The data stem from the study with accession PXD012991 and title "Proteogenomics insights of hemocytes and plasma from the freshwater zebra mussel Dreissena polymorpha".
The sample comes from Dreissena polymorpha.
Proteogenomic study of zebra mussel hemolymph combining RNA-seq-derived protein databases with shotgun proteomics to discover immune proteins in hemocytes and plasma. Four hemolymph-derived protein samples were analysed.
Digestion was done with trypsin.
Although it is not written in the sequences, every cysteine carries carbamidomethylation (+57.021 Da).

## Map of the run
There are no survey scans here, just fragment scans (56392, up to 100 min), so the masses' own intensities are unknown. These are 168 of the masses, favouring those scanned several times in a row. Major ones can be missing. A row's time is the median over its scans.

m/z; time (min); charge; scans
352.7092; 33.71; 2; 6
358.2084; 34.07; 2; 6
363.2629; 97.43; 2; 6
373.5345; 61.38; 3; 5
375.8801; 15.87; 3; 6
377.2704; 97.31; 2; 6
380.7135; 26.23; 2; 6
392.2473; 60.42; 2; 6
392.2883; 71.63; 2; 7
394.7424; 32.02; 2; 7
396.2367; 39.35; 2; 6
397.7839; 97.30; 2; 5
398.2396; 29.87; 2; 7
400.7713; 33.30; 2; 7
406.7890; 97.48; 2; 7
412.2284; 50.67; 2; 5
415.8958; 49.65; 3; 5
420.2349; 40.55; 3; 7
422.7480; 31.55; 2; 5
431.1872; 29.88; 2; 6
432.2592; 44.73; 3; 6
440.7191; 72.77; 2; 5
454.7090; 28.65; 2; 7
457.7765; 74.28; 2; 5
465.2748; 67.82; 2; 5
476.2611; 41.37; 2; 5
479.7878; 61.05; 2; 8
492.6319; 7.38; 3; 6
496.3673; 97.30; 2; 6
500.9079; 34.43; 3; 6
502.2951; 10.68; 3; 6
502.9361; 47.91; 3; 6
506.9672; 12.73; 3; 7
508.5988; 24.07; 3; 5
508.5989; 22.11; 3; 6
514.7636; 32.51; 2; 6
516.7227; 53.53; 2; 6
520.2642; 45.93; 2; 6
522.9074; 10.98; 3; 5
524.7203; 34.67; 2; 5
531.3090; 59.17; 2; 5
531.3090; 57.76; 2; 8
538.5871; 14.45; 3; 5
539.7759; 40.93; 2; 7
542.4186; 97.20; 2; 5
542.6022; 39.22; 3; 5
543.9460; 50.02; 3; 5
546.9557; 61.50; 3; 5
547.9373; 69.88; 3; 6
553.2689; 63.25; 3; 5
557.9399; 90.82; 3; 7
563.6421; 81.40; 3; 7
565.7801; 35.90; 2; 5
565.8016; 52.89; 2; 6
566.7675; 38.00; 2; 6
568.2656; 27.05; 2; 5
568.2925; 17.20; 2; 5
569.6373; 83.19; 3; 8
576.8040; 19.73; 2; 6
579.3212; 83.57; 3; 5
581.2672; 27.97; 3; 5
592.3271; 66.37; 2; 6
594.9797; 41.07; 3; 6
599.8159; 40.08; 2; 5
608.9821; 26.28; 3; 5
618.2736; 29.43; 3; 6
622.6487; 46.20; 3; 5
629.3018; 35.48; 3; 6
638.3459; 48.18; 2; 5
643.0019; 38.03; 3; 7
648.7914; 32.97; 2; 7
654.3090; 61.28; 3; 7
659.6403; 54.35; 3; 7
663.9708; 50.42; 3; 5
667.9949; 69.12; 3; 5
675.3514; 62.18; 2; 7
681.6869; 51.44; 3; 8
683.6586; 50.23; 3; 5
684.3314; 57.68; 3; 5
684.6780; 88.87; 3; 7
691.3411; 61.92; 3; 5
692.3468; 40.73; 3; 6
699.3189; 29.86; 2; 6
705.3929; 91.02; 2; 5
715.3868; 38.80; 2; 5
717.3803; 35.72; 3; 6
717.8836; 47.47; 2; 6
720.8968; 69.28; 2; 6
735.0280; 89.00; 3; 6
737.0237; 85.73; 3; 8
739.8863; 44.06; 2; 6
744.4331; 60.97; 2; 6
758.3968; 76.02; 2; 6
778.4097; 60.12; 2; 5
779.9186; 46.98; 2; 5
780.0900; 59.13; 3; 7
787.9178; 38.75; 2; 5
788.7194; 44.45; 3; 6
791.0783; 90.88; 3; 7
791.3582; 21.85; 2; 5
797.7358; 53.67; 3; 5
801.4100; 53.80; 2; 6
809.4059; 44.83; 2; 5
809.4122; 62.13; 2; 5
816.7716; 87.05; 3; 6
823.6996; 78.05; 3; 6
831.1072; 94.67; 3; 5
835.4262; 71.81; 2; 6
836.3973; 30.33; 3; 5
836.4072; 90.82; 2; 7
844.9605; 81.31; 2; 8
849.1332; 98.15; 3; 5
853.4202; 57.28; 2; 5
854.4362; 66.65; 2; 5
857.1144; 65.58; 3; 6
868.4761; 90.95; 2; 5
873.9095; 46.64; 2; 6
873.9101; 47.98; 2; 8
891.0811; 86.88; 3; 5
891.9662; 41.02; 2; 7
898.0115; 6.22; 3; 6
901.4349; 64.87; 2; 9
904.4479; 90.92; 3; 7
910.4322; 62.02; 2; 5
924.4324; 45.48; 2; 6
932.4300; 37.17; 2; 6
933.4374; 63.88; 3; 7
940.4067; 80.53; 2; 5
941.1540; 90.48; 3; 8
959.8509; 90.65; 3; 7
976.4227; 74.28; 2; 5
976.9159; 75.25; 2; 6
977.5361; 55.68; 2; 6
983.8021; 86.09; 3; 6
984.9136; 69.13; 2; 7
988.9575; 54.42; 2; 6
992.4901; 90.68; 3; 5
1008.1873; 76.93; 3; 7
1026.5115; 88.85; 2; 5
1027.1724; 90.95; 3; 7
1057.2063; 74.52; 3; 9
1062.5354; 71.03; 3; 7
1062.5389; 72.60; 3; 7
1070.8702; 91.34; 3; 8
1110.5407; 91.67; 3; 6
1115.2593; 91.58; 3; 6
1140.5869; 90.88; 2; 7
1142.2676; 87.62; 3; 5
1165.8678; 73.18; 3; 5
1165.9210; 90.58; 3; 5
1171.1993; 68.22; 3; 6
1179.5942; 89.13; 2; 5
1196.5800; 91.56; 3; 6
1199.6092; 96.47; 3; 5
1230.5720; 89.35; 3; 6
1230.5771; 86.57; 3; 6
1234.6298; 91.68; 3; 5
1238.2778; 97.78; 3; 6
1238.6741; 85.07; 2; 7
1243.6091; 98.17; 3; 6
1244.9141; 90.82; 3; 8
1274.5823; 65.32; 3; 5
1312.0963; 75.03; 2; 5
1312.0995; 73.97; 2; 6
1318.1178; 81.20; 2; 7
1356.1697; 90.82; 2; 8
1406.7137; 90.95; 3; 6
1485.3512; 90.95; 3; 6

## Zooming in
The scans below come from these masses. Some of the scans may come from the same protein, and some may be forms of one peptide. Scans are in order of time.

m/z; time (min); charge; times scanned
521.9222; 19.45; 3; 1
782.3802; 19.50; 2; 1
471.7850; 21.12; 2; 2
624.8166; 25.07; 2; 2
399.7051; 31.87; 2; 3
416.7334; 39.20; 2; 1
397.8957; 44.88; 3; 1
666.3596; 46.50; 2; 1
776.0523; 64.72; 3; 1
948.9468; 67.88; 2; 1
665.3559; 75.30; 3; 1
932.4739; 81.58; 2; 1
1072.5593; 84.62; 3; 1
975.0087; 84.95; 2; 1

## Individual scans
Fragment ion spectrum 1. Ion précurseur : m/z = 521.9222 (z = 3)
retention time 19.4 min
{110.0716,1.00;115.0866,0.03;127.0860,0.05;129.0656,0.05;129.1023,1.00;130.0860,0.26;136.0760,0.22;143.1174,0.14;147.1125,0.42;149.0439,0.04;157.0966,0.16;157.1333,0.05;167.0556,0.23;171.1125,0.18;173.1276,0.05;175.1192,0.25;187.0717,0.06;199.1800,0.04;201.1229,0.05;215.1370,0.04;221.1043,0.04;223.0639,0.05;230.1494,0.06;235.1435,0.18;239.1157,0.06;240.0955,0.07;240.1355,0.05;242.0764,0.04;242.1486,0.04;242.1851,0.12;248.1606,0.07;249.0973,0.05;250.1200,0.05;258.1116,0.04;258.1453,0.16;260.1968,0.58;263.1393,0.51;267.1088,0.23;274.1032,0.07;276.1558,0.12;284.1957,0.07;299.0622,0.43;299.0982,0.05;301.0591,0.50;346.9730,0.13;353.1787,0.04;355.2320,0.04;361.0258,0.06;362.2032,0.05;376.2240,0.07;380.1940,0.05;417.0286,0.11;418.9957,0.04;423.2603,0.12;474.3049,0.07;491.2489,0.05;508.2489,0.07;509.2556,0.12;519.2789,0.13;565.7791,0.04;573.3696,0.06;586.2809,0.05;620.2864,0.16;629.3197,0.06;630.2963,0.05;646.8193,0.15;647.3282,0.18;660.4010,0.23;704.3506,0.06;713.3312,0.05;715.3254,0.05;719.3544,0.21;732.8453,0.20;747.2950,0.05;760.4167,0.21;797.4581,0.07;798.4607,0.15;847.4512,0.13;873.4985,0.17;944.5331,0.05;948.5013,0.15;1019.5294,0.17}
Best match: VGDSGEATKVEENTK [99%]
Protein: CAAX prenyl protease (DPMN_052559, A0A9D4CJW7)
Ions assigned:
- a2, 129.1023
- y1-NH3, 130.0860
- y1, 147.1125
- b2, 157.0966
- y2-H2O, 230.1494
- y2, 248.1606
- internal-SGE, 274.1032
- y3, 362.2032
- y4, 491.2489
- y10-H2O^2, 565.7791
- y5, 620.2864
- y12^2, 646.8193
- y6, 719.3544
- y14^2, 732.8453
- y7, 847.4512
- y8, 948.5013
- y9, 1019.5294

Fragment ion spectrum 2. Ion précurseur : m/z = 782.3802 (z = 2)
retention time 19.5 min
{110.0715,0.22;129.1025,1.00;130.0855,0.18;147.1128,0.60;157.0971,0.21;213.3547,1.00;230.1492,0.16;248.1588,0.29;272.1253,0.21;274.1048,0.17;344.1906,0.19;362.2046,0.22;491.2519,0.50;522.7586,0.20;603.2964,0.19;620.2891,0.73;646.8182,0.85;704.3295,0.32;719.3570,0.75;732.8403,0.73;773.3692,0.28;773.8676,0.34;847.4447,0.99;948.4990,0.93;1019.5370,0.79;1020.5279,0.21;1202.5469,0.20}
The same neutral mass as scan 1, at another charge and at about the same time. Recurring here: that scan's y4, y5, y6, y7, y8, y9, y12^2 and y14^2.
Best match: VGDSGEATKVEENTK [99%]
Protein: CAAX prenyl protease (DPMN_052559, A0A9D4CJW7)
Ions assigned:
- a2, 129.1025
- y1-NH3, 130.0855
- y1, 147.1128
- b2, 157.0971
- y2-H2O, 230.1492
- y2, 248.1588
- b3, 272.1253
- internal-SGE, 274.1048
- y3-H2O, 344.1906
- y3, 362.2046
- y4, 491.2519
- y11^2, 603.2964
- y5, 620.2891
- y12^2, 646.8182
- y13^2, 704.3295
- y6, 719.3570
- y14^2, 732.8403
- precursor-H2O^2, 773.3692
- precursor-NH3^2, 773.8676
- y7, 847.4447
- y8, 948.4990
- y9, 1019.5370
- b12, 1202.5469

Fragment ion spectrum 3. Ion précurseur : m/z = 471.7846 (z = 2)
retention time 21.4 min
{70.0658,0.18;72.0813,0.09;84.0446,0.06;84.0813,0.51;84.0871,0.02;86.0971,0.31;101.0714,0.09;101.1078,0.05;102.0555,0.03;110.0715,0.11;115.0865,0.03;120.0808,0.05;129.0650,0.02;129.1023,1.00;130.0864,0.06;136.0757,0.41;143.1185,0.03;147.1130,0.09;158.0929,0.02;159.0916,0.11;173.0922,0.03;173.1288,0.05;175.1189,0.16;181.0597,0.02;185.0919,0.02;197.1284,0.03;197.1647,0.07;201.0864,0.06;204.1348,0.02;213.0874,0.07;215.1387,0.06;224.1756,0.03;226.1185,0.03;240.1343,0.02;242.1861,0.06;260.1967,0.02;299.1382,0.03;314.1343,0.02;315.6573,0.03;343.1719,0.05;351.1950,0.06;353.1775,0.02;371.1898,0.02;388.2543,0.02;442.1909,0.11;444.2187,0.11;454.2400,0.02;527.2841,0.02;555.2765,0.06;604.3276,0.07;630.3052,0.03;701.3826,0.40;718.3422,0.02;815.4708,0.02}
Best match: KLPSEQLK [95%]
Protein: Maestro heat-like repeat-containing protein family member 1 (DPMN_177843, A0A9D4IM11)
Ions assigned:
- immonium P, 70.0658
- immonium E-H2O, 84.0446
- immonium K-NH3, 84.0813
- immonium L/I, 86.0971
- immonium Q, 101.0714
- a1, 101.1078
- immonium E, 102.0555
- y1-H2O, 129.1023
- y1-NH3, 130.0864
- y1, 147.1130
- b2-H2O, 224.1756
- b2, 242.1861
- y2, 260.1967
- internal-PSE, 314.1343
- y6^2, 351.1950
- internal-EQL, 371.1898
- y3, 388.2543
- internal-PSEQ, 442.1909
- internal-PSEQL, 555.2765
- y5, 604.3276
- y6, 701.3826

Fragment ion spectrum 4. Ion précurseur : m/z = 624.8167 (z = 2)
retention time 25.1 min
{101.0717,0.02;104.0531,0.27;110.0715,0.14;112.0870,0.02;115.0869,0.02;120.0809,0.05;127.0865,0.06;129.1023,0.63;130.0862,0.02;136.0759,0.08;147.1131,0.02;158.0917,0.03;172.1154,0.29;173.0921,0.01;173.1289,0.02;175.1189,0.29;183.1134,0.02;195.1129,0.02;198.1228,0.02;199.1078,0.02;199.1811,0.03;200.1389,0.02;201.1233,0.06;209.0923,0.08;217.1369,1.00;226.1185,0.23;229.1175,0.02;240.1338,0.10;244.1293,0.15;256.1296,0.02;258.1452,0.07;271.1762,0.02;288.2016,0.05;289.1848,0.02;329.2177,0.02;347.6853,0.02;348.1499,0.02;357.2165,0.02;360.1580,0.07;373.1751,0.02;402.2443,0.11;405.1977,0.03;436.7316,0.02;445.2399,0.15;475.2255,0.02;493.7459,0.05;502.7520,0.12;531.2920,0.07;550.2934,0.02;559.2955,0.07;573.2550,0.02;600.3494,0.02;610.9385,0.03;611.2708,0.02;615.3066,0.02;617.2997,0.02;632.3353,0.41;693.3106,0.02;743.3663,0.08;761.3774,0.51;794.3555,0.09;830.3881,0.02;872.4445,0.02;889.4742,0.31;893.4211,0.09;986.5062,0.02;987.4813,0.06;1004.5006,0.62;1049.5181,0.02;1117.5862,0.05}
Best match: not identified

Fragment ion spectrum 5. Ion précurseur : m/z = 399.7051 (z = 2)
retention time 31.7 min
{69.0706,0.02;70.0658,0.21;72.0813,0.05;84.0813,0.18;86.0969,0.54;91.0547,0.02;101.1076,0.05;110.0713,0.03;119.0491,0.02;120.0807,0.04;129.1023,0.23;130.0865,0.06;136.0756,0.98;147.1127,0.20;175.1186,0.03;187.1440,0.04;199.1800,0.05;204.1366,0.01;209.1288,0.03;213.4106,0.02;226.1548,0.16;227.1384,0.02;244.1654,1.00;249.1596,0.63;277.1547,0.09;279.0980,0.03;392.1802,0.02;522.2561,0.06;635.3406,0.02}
Best match: none found

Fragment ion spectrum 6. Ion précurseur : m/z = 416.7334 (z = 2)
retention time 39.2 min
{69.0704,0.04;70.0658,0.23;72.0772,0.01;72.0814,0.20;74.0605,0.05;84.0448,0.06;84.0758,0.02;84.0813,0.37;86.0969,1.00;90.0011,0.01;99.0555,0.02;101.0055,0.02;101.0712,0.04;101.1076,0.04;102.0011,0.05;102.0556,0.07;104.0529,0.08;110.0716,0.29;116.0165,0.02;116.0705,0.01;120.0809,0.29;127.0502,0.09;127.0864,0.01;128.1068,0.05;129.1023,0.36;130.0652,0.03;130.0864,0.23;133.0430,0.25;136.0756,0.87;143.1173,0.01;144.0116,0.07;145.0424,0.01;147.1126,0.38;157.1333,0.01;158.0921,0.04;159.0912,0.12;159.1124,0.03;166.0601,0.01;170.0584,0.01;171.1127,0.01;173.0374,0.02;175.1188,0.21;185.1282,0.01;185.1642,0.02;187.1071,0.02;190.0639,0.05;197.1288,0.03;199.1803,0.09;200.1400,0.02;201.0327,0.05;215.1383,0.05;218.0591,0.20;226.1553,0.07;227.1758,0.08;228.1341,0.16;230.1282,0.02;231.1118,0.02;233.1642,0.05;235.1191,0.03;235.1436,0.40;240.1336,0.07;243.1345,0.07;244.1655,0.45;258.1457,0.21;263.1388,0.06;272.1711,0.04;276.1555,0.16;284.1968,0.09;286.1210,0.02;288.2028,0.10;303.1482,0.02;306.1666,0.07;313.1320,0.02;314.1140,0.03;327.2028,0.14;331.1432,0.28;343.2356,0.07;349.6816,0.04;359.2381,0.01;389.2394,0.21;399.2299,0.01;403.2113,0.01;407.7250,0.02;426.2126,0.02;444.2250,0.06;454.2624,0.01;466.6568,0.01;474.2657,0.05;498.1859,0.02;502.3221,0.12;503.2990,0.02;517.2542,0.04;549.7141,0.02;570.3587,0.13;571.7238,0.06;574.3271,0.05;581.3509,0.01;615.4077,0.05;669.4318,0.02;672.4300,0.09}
Best match: CGILLEK [95%]
Protein: Lipoxygenase domain-containing protein (DPMN_016216, A0A9D4NE49)
Ions assigned:
- immonium E-H2O, 84.0448
- immonium K-NH3, 84.0813
- immonium L/I, 86.0969
- immonium K, 101.1076
- immonium E, 102.0556
- y1-H2O, 129.1023
- y1-NH3, 130.0864
- a1, 133.0430
- y1, 147.1126
- a2, 190.0639
- b2, 218.0591
- y2-H2O, 258.1457
- y2, 276.1555
- internal-GIL, 284.1968
- a3, 303.1482
- b3-H2O, 313.1320
- b3, 331.1432
- y3, 389.2394
- precursor-H2O^2, 407.7250
- b4-H2O, 426.2126
- b4, 444.2250
- y4, 502.3221
- y5, 615.4077
- y6, 672.4300

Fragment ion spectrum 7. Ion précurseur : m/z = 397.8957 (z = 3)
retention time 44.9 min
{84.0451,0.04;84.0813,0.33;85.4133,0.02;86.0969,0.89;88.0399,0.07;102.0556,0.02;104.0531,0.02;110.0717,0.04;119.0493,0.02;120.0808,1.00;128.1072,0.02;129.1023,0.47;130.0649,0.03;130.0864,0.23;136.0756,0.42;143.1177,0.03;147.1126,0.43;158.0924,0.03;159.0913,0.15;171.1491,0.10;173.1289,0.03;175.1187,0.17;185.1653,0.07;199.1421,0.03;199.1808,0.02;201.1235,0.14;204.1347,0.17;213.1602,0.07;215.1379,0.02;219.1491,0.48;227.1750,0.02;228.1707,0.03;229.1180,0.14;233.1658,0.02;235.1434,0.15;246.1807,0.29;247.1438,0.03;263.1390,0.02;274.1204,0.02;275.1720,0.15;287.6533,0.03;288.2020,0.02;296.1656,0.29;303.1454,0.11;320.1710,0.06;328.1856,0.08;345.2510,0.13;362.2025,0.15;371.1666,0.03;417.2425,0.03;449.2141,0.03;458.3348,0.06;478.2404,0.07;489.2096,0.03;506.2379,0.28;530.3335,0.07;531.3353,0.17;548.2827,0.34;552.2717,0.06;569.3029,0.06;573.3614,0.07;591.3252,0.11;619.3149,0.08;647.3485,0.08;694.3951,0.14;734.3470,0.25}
Best match: YREGLDLVVK [99%]
Protein: ABC transporter domain-containing protein (DPMN_023628, A0A9D4LMH2)
Ions assigned:
- immonium E-H2O, 84.0451
- immonium K-NH3, 84.0813
- immonium L/I, 86.0969
- immonium D, 88.0399
- immonium E, 102.0556
- y1-H2O, 129.1023
- y1-NH3, 130.0864
- immonium Y, 136.0756
- y1, 147.1126
- y3^2, 173.1289
- y2-H2O, 228.1707
- y2, 246.1807
- b2-NH3, 303.1454
- b2, 320.1710
- internal-DLV, 328.1856
- y3, 345.2510
- b3, 449.2141
- y4, 458.3348
- a4, 478.2404
- b4-NH3, 489.2096
- b4, 506.2379
- y5, 573.3614
- a5, 591.3252
- b5, 619.3149
- b6, 734.3470
Probable co-eluting peptide: FVWSAGK (2+), giving y2 204.1347, b2 247.1438, y3 275.1720, y4 362.2025, y5 548.2827, y6 647.3485

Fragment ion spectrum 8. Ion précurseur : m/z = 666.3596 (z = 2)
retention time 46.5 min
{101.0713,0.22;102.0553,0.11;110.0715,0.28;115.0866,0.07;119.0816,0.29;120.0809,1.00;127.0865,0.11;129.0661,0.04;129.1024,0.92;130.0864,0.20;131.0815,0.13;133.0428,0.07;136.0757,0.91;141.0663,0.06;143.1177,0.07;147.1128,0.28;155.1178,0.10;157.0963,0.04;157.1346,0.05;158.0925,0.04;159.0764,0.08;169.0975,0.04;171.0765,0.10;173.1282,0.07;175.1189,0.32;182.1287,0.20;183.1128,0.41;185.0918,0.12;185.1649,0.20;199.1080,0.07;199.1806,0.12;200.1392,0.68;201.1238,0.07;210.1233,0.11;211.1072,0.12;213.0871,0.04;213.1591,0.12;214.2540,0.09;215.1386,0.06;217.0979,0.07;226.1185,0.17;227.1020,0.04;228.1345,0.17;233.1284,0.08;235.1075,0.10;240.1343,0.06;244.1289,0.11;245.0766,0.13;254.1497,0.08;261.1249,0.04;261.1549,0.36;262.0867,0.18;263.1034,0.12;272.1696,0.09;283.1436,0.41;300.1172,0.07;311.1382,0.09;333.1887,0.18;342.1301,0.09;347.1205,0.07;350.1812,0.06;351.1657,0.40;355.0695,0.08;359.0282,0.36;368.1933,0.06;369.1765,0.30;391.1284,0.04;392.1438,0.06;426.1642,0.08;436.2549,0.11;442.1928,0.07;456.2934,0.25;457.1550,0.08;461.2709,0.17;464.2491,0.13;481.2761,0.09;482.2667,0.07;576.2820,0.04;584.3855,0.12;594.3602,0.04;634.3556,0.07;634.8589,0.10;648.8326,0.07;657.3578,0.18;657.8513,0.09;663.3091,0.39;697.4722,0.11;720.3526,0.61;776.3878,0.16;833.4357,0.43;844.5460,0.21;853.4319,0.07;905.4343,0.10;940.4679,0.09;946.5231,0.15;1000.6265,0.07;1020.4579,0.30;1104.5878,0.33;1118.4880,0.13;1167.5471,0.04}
Best match: QVGTLIGSDSINK [99%]
Protein: Maestro heat-like repeat-containing protein family member 1 (DPMN_177843, A0A9D4IM11)
Ions assigned:
- a1, 101.0713
- y1-H2O, 129.1024
- y1-NH3, 130.0864
- y1, 147.1128
- a2, 200.1392
- b2-H2O, 210.1233
- b2-NH3, 211.1072
- b2, 228.1345
- y2-NH3, 244.1289
- y2, 261.1549
- internal-GSDS, 347.1205
- b4-H2O, 368.1933
- b4-NH3, 369.1765
- y4, 461.2709
- b5-H2O, 481.2761
- b6-H2O, 594.3602
- precursor-H2O^2, 657.3578
- precursor-NH3^2, 657.8513
- y7, 720.3526
- y8, 833.4357
- b10-H2O, 940.4679
- y9, 946.5231
- y11, 1104.5878

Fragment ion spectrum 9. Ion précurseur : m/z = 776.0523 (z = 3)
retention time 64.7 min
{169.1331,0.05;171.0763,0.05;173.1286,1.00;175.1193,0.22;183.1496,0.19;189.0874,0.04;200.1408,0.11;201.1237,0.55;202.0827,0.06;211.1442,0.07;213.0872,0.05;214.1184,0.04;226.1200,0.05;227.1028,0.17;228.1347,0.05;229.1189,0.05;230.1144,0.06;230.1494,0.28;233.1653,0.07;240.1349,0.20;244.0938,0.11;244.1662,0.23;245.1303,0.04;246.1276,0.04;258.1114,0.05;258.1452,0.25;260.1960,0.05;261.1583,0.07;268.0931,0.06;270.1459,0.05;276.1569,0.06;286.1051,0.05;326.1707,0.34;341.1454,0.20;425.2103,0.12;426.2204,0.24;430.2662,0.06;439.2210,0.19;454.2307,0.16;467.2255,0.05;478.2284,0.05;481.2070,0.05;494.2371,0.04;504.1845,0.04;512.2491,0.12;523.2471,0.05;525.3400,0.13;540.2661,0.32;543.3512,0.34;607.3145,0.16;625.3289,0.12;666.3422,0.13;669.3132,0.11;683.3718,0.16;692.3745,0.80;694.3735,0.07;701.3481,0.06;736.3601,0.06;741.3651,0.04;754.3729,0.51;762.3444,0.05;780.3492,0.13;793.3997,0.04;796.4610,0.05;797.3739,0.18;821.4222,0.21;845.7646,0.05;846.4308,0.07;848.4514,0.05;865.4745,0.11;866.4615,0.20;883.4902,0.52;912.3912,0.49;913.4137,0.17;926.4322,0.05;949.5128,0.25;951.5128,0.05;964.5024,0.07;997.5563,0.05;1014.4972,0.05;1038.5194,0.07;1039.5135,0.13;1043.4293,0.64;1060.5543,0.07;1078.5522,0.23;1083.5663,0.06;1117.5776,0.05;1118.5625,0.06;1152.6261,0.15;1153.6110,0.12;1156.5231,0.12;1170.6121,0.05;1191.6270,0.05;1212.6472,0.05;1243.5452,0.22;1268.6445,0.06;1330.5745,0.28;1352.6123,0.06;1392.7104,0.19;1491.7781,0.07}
Best match: TVTKIPENISSIMDQETYEK [99%]
Protein: CAAX prenyl protease (DPMN_052559, A0A9D4CJW7)
Ions assigned:
- a2, 173.1286
- internal-IP-CO, 183.1496
- internal-NI-CO, 200.1408
- b2, 201.1237
- internal-IP, 211.1442
- internal-PE, 227.1028
- internal-NI, 228.1347
- internal-QE-CO, 230.1144
- internal-TK, 230.1494
- internal-EN, 244.0938
- internal-IM, 245.1303
- internal-QE, 258.1114
- y2-H2O, 258.1452
- y2, 276.1569
- internal-PEN, 341.1454
- b4, 430.2662
- y3, 439.2210
- internal-IPEN, 454.2307
- y4-NH3, 523.2471
- b5-H2O, 525.3400
- y4, 540.2661
- b5, 543.3512
- y5, 669.3132
- y6-NH3, 780.3492
- y6, 797.3739
- b8-H2O, 865.4745
- b8-NH3, 866.4615
- b8, 883.4902
- y7, 912.3912
- y8, 1043.4293
- b11-H2O, 1152.6261
- b11-NH3, 1153.6110
- y9, 1156.5231
- y10, 1243.5452
- y11, 1330.5745

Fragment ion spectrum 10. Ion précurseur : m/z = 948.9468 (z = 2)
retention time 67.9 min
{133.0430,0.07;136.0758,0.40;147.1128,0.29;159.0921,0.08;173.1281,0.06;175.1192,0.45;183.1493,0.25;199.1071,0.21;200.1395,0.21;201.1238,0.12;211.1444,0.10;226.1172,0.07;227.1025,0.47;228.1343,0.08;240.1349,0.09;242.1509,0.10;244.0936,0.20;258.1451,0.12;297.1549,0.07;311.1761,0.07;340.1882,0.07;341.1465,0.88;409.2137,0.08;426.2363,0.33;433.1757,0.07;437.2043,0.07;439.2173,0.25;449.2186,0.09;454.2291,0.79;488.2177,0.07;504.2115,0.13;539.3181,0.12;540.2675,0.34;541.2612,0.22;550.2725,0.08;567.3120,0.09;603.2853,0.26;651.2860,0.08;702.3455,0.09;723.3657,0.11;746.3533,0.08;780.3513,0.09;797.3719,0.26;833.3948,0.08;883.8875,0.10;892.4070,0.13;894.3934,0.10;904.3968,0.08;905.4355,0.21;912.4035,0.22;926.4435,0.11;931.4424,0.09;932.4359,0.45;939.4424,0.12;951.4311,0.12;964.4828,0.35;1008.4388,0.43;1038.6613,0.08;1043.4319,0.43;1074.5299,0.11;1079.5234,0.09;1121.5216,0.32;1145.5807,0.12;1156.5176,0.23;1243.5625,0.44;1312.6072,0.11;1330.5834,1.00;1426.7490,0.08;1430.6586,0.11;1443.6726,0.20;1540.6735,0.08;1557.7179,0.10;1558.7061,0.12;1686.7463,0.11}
Compared with scan 9, this peptide measures about 429.26 Da lighter. Recurring here: that scan's y3, y4, y6, y7, y8, y9, y10 and y11. Moved by the same mass: that scan's b8 to 454.2291 (b4 here).
Best match: IPENISSIMDQETYEK [99%]
Protein: CAAX prenyl protease (DPMN_052559, A0A9D4CJW7)
Ions assigned:
- immonium Y, 136.0758
- y1, 147.1128
- internal-IS-CO, 173.1281
- a2, 183.1493
- internal-PE-CO, 199.1071
- internal-NI-CO, 200.1395
- internal-IS, 201.1238
- b2, 211.1444
- internal-PE, 227.1025
- internal-NI, 228.1343
- internal-EN, 244.0936
- y2-H2O, 258.1451
- b3, 340.1882
- internal-PEN, 341.1465
- a4, 426.2363
- b4-NH3, 437.2043
- y3, 439.2173
- b4, 454.2291
- internal-IMDQ, 488.2177
- a5, 539.3181
- y4, 540.2675
- internal-PENIS, 541.2612
- b5, 567.3120
- y5-H2O, 651.2860
- b7-H2O, 723.3657
- y6-NH3, 780.3513
- y6, 797.3719
- y15-NH3^2, 883.8875
- y15^2, 892.4070
- y7-H2O, 894.3934
- y7, 912.4035
- y8, 1043.4319
- y9, 1156.5176
- y10, 1243.5625
- y11, 1330.5834
- y12, 1443.6726
- y13-NH3, 1540.6735
- y13, 1557.7179
- y14, 1686.7463

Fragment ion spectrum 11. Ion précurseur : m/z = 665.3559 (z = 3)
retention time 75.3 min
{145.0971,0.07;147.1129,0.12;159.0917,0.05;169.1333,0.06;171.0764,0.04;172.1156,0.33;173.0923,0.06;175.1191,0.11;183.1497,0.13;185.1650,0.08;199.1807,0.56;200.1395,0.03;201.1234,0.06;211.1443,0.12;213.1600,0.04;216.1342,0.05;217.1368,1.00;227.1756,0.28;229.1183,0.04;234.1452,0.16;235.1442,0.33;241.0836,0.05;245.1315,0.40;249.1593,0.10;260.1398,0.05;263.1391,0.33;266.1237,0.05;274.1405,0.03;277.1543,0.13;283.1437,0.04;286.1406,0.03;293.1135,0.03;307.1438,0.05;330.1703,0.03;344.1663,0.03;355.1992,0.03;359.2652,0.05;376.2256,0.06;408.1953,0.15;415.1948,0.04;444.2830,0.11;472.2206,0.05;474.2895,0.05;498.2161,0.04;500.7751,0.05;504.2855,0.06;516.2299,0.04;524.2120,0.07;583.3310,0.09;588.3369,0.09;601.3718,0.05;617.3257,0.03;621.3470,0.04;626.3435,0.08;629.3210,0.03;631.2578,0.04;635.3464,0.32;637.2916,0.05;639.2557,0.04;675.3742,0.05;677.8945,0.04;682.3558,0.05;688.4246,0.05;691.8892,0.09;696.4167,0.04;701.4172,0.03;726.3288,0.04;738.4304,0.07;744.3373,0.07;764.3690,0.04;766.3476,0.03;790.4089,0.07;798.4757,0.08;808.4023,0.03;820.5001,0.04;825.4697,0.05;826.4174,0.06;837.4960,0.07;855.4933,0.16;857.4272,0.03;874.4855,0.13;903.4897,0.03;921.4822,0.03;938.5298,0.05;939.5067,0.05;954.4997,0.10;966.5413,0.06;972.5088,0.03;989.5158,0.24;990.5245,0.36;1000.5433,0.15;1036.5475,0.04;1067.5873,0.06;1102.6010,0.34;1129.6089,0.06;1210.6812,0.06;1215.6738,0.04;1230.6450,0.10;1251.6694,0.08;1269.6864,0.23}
Best match: TATDFVFPLPLDGGAAGSKK with an M+2 precursor [85%]
Protein: Maestro heat-like repeat-containing protein family member 1 (DPMN_177843, A0A9D4IM11)
Ions assigned:
- a2, 145.0971
- y1, 147.1129
- b2, 173.0923
- b3, 274.1405
- y11^2, 500.7751
- y8, 675.3742
- b7-H2O, 764.3690
- y9, 790.4089
- y10, 903.4897
- y11, 1000.5433
- y13, 1210.6812

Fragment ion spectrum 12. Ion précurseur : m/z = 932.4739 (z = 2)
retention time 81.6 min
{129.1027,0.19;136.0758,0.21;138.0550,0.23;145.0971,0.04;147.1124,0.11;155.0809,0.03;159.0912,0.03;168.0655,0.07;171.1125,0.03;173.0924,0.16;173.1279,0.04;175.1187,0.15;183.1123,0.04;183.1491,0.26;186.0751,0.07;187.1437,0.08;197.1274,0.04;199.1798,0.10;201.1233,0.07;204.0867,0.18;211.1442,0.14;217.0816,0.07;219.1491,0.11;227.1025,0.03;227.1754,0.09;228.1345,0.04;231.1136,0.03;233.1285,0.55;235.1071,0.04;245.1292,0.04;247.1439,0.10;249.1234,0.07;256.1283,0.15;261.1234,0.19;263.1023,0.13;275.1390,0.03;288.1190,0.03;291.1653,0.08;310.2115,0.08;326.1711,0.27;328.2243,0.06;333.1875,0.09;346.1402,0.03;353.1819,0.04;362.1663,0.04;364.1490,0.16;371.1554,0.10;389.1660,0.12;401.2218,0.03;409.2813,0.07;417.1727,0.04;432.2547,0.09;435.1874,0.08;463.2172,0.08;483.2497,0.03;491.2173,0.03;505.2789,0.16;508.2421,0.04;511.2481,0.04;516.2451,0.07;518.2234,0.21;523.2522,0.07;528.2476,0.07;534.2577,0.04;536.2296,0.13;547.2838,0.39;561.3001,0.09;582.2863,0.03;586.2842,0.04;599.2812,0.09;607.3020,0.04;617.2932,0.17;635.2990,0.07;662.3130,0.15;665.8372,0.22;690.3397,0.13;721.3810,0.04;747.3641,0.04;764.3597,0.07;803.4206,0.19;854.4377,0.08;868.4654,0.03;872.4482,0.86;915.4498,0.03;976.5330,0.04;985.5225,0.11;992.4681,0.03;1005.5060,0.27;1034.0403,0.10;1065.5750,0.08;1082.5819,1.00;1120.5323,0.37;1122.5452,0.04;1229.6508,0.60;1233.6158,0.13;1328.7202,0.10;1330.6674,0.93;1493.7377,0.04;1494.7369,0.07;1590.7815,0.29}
Best match: TATDFVFPLPLDGGAAGSK [99%]
Protein: Maestro heat-like repeat-containing protein family member 1 (DPMN_177843, A0A9D4IM11)
Ions assigned:
- y1-H2O, 129.1027
- a2, 145.0971
- y1, 147.1124
- b2-H2O, 155.0809
- b2, 173.0924
- b3-H2O, 256.1283
- internal-ATD, 288.1190
- y3, 291.1653
- internal-PLD, 326.1711
- internal-TDF-H2O, 346.1402
- internal-TDF, 364.1490
- b4-H2O, 371.1554
- b4, 389.1660
- internal-ATDF, 435.1874
- internal-TDFV, 463.2172
- a5, 508.2421
- internal-PLDGGA, 511.2481
- b5-H2O, 518.2234
- b5, 536.2296
- y7, 547.2838
- b6-H2O, 617.2932
- b6, 635.2990
- y8, 662.3130
- b7-H2O, 764.3597
- y10-H2O, 854.4377
- y10, 872.4482
- y11, 985.5225
- y12, 1082.5819
- y13, 1229.6508
- y14, 1328.7202

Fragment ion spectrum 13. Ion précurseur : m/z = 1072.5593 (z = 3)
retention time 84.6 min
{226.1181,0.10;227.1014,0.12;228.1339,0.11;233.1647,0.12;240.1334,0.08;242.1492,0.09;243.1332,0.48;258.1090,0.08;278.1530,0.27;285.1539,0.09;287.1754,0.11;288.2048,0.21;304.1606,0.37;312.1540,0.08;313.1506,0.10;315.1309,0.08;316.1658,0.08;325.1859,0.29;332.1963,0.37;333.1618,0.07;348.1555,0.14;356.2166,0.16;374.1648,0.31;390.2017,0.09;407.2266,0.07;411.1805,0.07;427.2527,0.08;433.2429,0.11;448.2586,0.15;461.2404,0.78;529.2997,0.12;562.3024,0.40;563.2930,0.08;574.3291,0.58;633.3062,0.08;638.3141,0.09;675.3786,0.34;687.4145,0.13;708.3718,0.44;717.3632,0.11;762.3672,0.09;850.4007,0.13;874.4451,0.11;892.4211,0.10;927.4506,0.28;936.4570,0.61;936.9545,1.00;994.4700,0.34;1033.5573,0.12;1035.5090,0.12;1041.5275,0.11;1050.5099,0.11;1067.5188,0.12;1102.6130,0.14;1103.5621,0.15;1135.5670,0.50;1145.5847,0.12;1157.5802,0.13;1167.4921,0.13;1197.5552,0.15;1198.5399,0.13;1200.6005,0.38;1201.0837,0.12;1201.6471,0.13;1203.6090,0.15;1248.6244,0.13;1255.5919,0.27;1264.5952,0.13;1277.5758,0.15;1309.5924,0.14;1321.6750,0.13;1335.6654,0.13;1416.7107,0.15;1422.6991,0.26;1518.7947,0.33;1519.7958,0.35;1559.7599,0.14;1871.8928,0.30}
Best match: AFIELIQEGLLDPQSHSSSGACVVLNGLMK with an M+2 precursor [85%]
Protein: Maestro heat-like repeat-containing protein family member 1 (DPMN_177843, A0A9D4IM11)
Ions assigned:
- y2, 278.1530
- internal-LNG, 285.1539
- internal-PQS, 313.1506
- internal-QEG, 315.1309
- b3, 332.1963
- internal-IEL, 356.2166
- internal-FIE, 390.2017
- a4, 433.2429
- y4, 448.2586
- b4, 461.2404
- y5, 562.3024
- b5, 574.3291
- y6, 675.3786
- b6, 687.4145
- y18-H2O^2, 927.4506
- y18^2, 936.4570
- y18^2 isotope, 936.9545
- y9, 1033.5573
- y20-H2O^2, 1041.5275
- y20^2, 1050.5099
- y22^2, 1135.5670
- y12, 1248.6244
- y24-NH3^2, 1255.5919
- y13, 1335.6654
- y14, 1422.6991
- y15, 1559.7599
- y18, 1871.8928

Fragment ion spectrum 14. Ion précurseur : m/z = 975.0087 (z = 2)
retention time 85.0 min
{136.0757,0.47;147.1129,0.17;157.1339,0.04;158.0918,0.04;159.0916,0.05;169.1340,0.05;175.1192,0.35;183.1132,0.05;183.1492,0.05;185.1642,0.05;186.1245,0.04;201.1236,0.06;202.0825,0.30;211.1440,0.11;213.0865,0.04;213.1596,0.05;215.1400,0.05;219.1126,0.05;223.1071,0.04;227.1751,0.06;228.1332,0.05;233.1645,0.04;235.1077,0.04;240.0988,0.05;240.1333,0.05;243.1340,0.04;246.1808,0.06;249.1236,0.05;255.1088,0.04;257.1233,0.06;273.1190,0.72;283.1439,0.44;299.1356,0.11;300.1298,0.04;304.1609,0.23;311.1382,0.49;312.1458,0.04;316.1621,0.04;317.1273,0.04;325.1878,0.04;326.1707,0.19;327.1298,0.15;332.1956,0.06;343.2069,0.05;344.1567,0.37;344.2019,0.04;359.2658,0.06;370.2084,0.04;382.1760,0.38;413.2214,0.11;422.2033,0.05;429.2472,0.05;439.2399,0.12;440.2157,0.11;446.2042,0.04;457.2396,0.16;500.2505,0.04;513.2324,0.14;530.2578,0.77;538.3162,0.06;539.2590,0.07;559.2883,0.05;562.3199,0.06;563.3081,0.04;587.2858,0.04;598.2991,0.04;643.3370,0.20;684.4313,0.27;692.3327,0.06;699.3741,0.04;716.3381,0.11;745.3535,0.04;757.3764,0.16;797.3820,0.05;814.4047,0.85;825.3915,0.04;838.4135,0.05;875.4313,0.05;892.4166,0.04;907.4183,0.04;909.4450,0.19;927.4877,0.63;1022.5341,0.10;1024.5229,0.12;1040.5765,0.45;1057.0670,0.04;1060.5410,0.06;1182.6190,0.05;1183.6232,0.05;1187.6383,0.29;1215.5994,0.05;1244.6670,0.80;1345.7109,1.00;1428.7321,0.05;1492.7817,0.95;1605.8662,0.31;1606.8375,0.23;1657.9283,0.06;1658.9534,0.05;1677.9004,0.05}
Best match: SNAALFTGFLLGNLPEER [99%]
Protein: Maestro heat-like repeat-containing protein family member 1 (DPMN_177843, A0A9D4IM11)
Ions assigned:
- y1-NH3, 158.0918
- y1, 175.1192
- internal-LP-CO, 183.1492
- b2, 202.0825
- internal-LP, 211.1440
- internal-LL, 227.1751
- internal-NL, 228.1332
- internal-FT, 249.1236
- b3-H2O, 255.1088
- internal-NAA, 257.1233
- b3, 273.1190
- y2, 304.1609
- a4, 316.1621
- internal-NLP, 325.1878
- b4-NH3, 327.1298
- internal-ALF, 332.1956
- b4, 344.1567
- internal-NAAL, 370.2084
- a5, 429.2472
- b5-NH3, 440.2157
- b5, 457.2396
- y4-NH3, 513.2324
- y4, 530.2578
- b6-NH3, 587.2858
- y5, 643.3370
- b8-NH3, 745.3535
- y6, 757.3764
- y7-NH3, 797.3820
- y7, 814.4047
- b9-NH3, 892.4166
- b9, 909.4450
- y8, 927.4877
- b10, 1022.5341
- y9, 1040.5765
- y10, 1187.6383
- y11, 1244.6670
- y12, 1345.7109
- y13, 1492.7817
- y14, 1605.8662

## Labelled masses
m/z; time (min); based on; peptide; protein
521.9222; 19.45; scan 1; VGDSGEATKVEENTK; CAAX prenyl protease (A0A9D4CJW7)
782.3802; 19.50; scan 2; VGDSGEATKVEENTK; CAAX prenyl protease (A0A9D4CJW7)
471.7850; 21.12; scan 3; KLPSEQLK; Maestro heat-like repeat-containing protein family member 1 (A0A9D4IM11)
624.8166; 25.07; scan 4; unknown; -
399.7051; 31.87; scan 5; unknown; -
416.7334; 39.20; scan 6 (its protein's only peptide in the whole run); CGILLEK; Lipoxygenase domain-containing protein (A0A9D4NE49) (rests on one peptide)
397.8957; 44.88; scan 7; YREGLDLVVK; ABC transporter domain-containing protein (A0A9D4LMH2)
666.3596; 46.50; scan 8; QVGTLIGSDSINK; Maestro heat-like repeat-containing protein family member 1 (A0A9D4IM11)
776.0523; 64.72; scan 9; TVTKIPENISSIMDQETYEK; CAAX prenyl protease (A0A9D4CJW7)
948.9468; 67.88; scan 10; IPENISSIMDQETYEK; CAAX prenyl protease (A0A9D4CJW7)
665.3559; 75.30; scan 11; TATDFVFPLPLDGGAAGSKK with an M+2 precursor; Maestro heat-like repeat-containing protein family member 1 (A0A9D4IM11)
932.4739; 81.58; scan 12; TATDFVFPLPLDGGAAGSK; Maestro heat-like repeat-containing protein family member 1 (A0A9D4IM11)
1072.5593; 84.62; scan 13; AFIELIQEGLLDPQSHSSSGACVVLNGLMK with an M+2 precursor; Maestro heat-like repeat-containing protein family member 1 (A0A9D4IM11)
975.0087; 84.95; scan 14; SNAALFTGFLLGNLPEER; Maestro heat-like repeat-containing protein family member 1 (A0A9D4IM11)

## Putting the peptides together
- Scans 1, 2, 9 and 10: 3 peptides of CAAX prenyl protease (DPMN_052559, A0A9D4CJW7). These scans cover residues 34-53 and 293-307 of its 462 residues.
- Scans 3, 8, 11, 12, 13 and 14: 6 peptides of Maestro heat-like repeat-containing protein family member 1 (DPMN_177843, A0A9D4IM11). These scans cover residues 873-892, 1058-1095, 1550-1562 and 1615-1632 of its 1670 residues.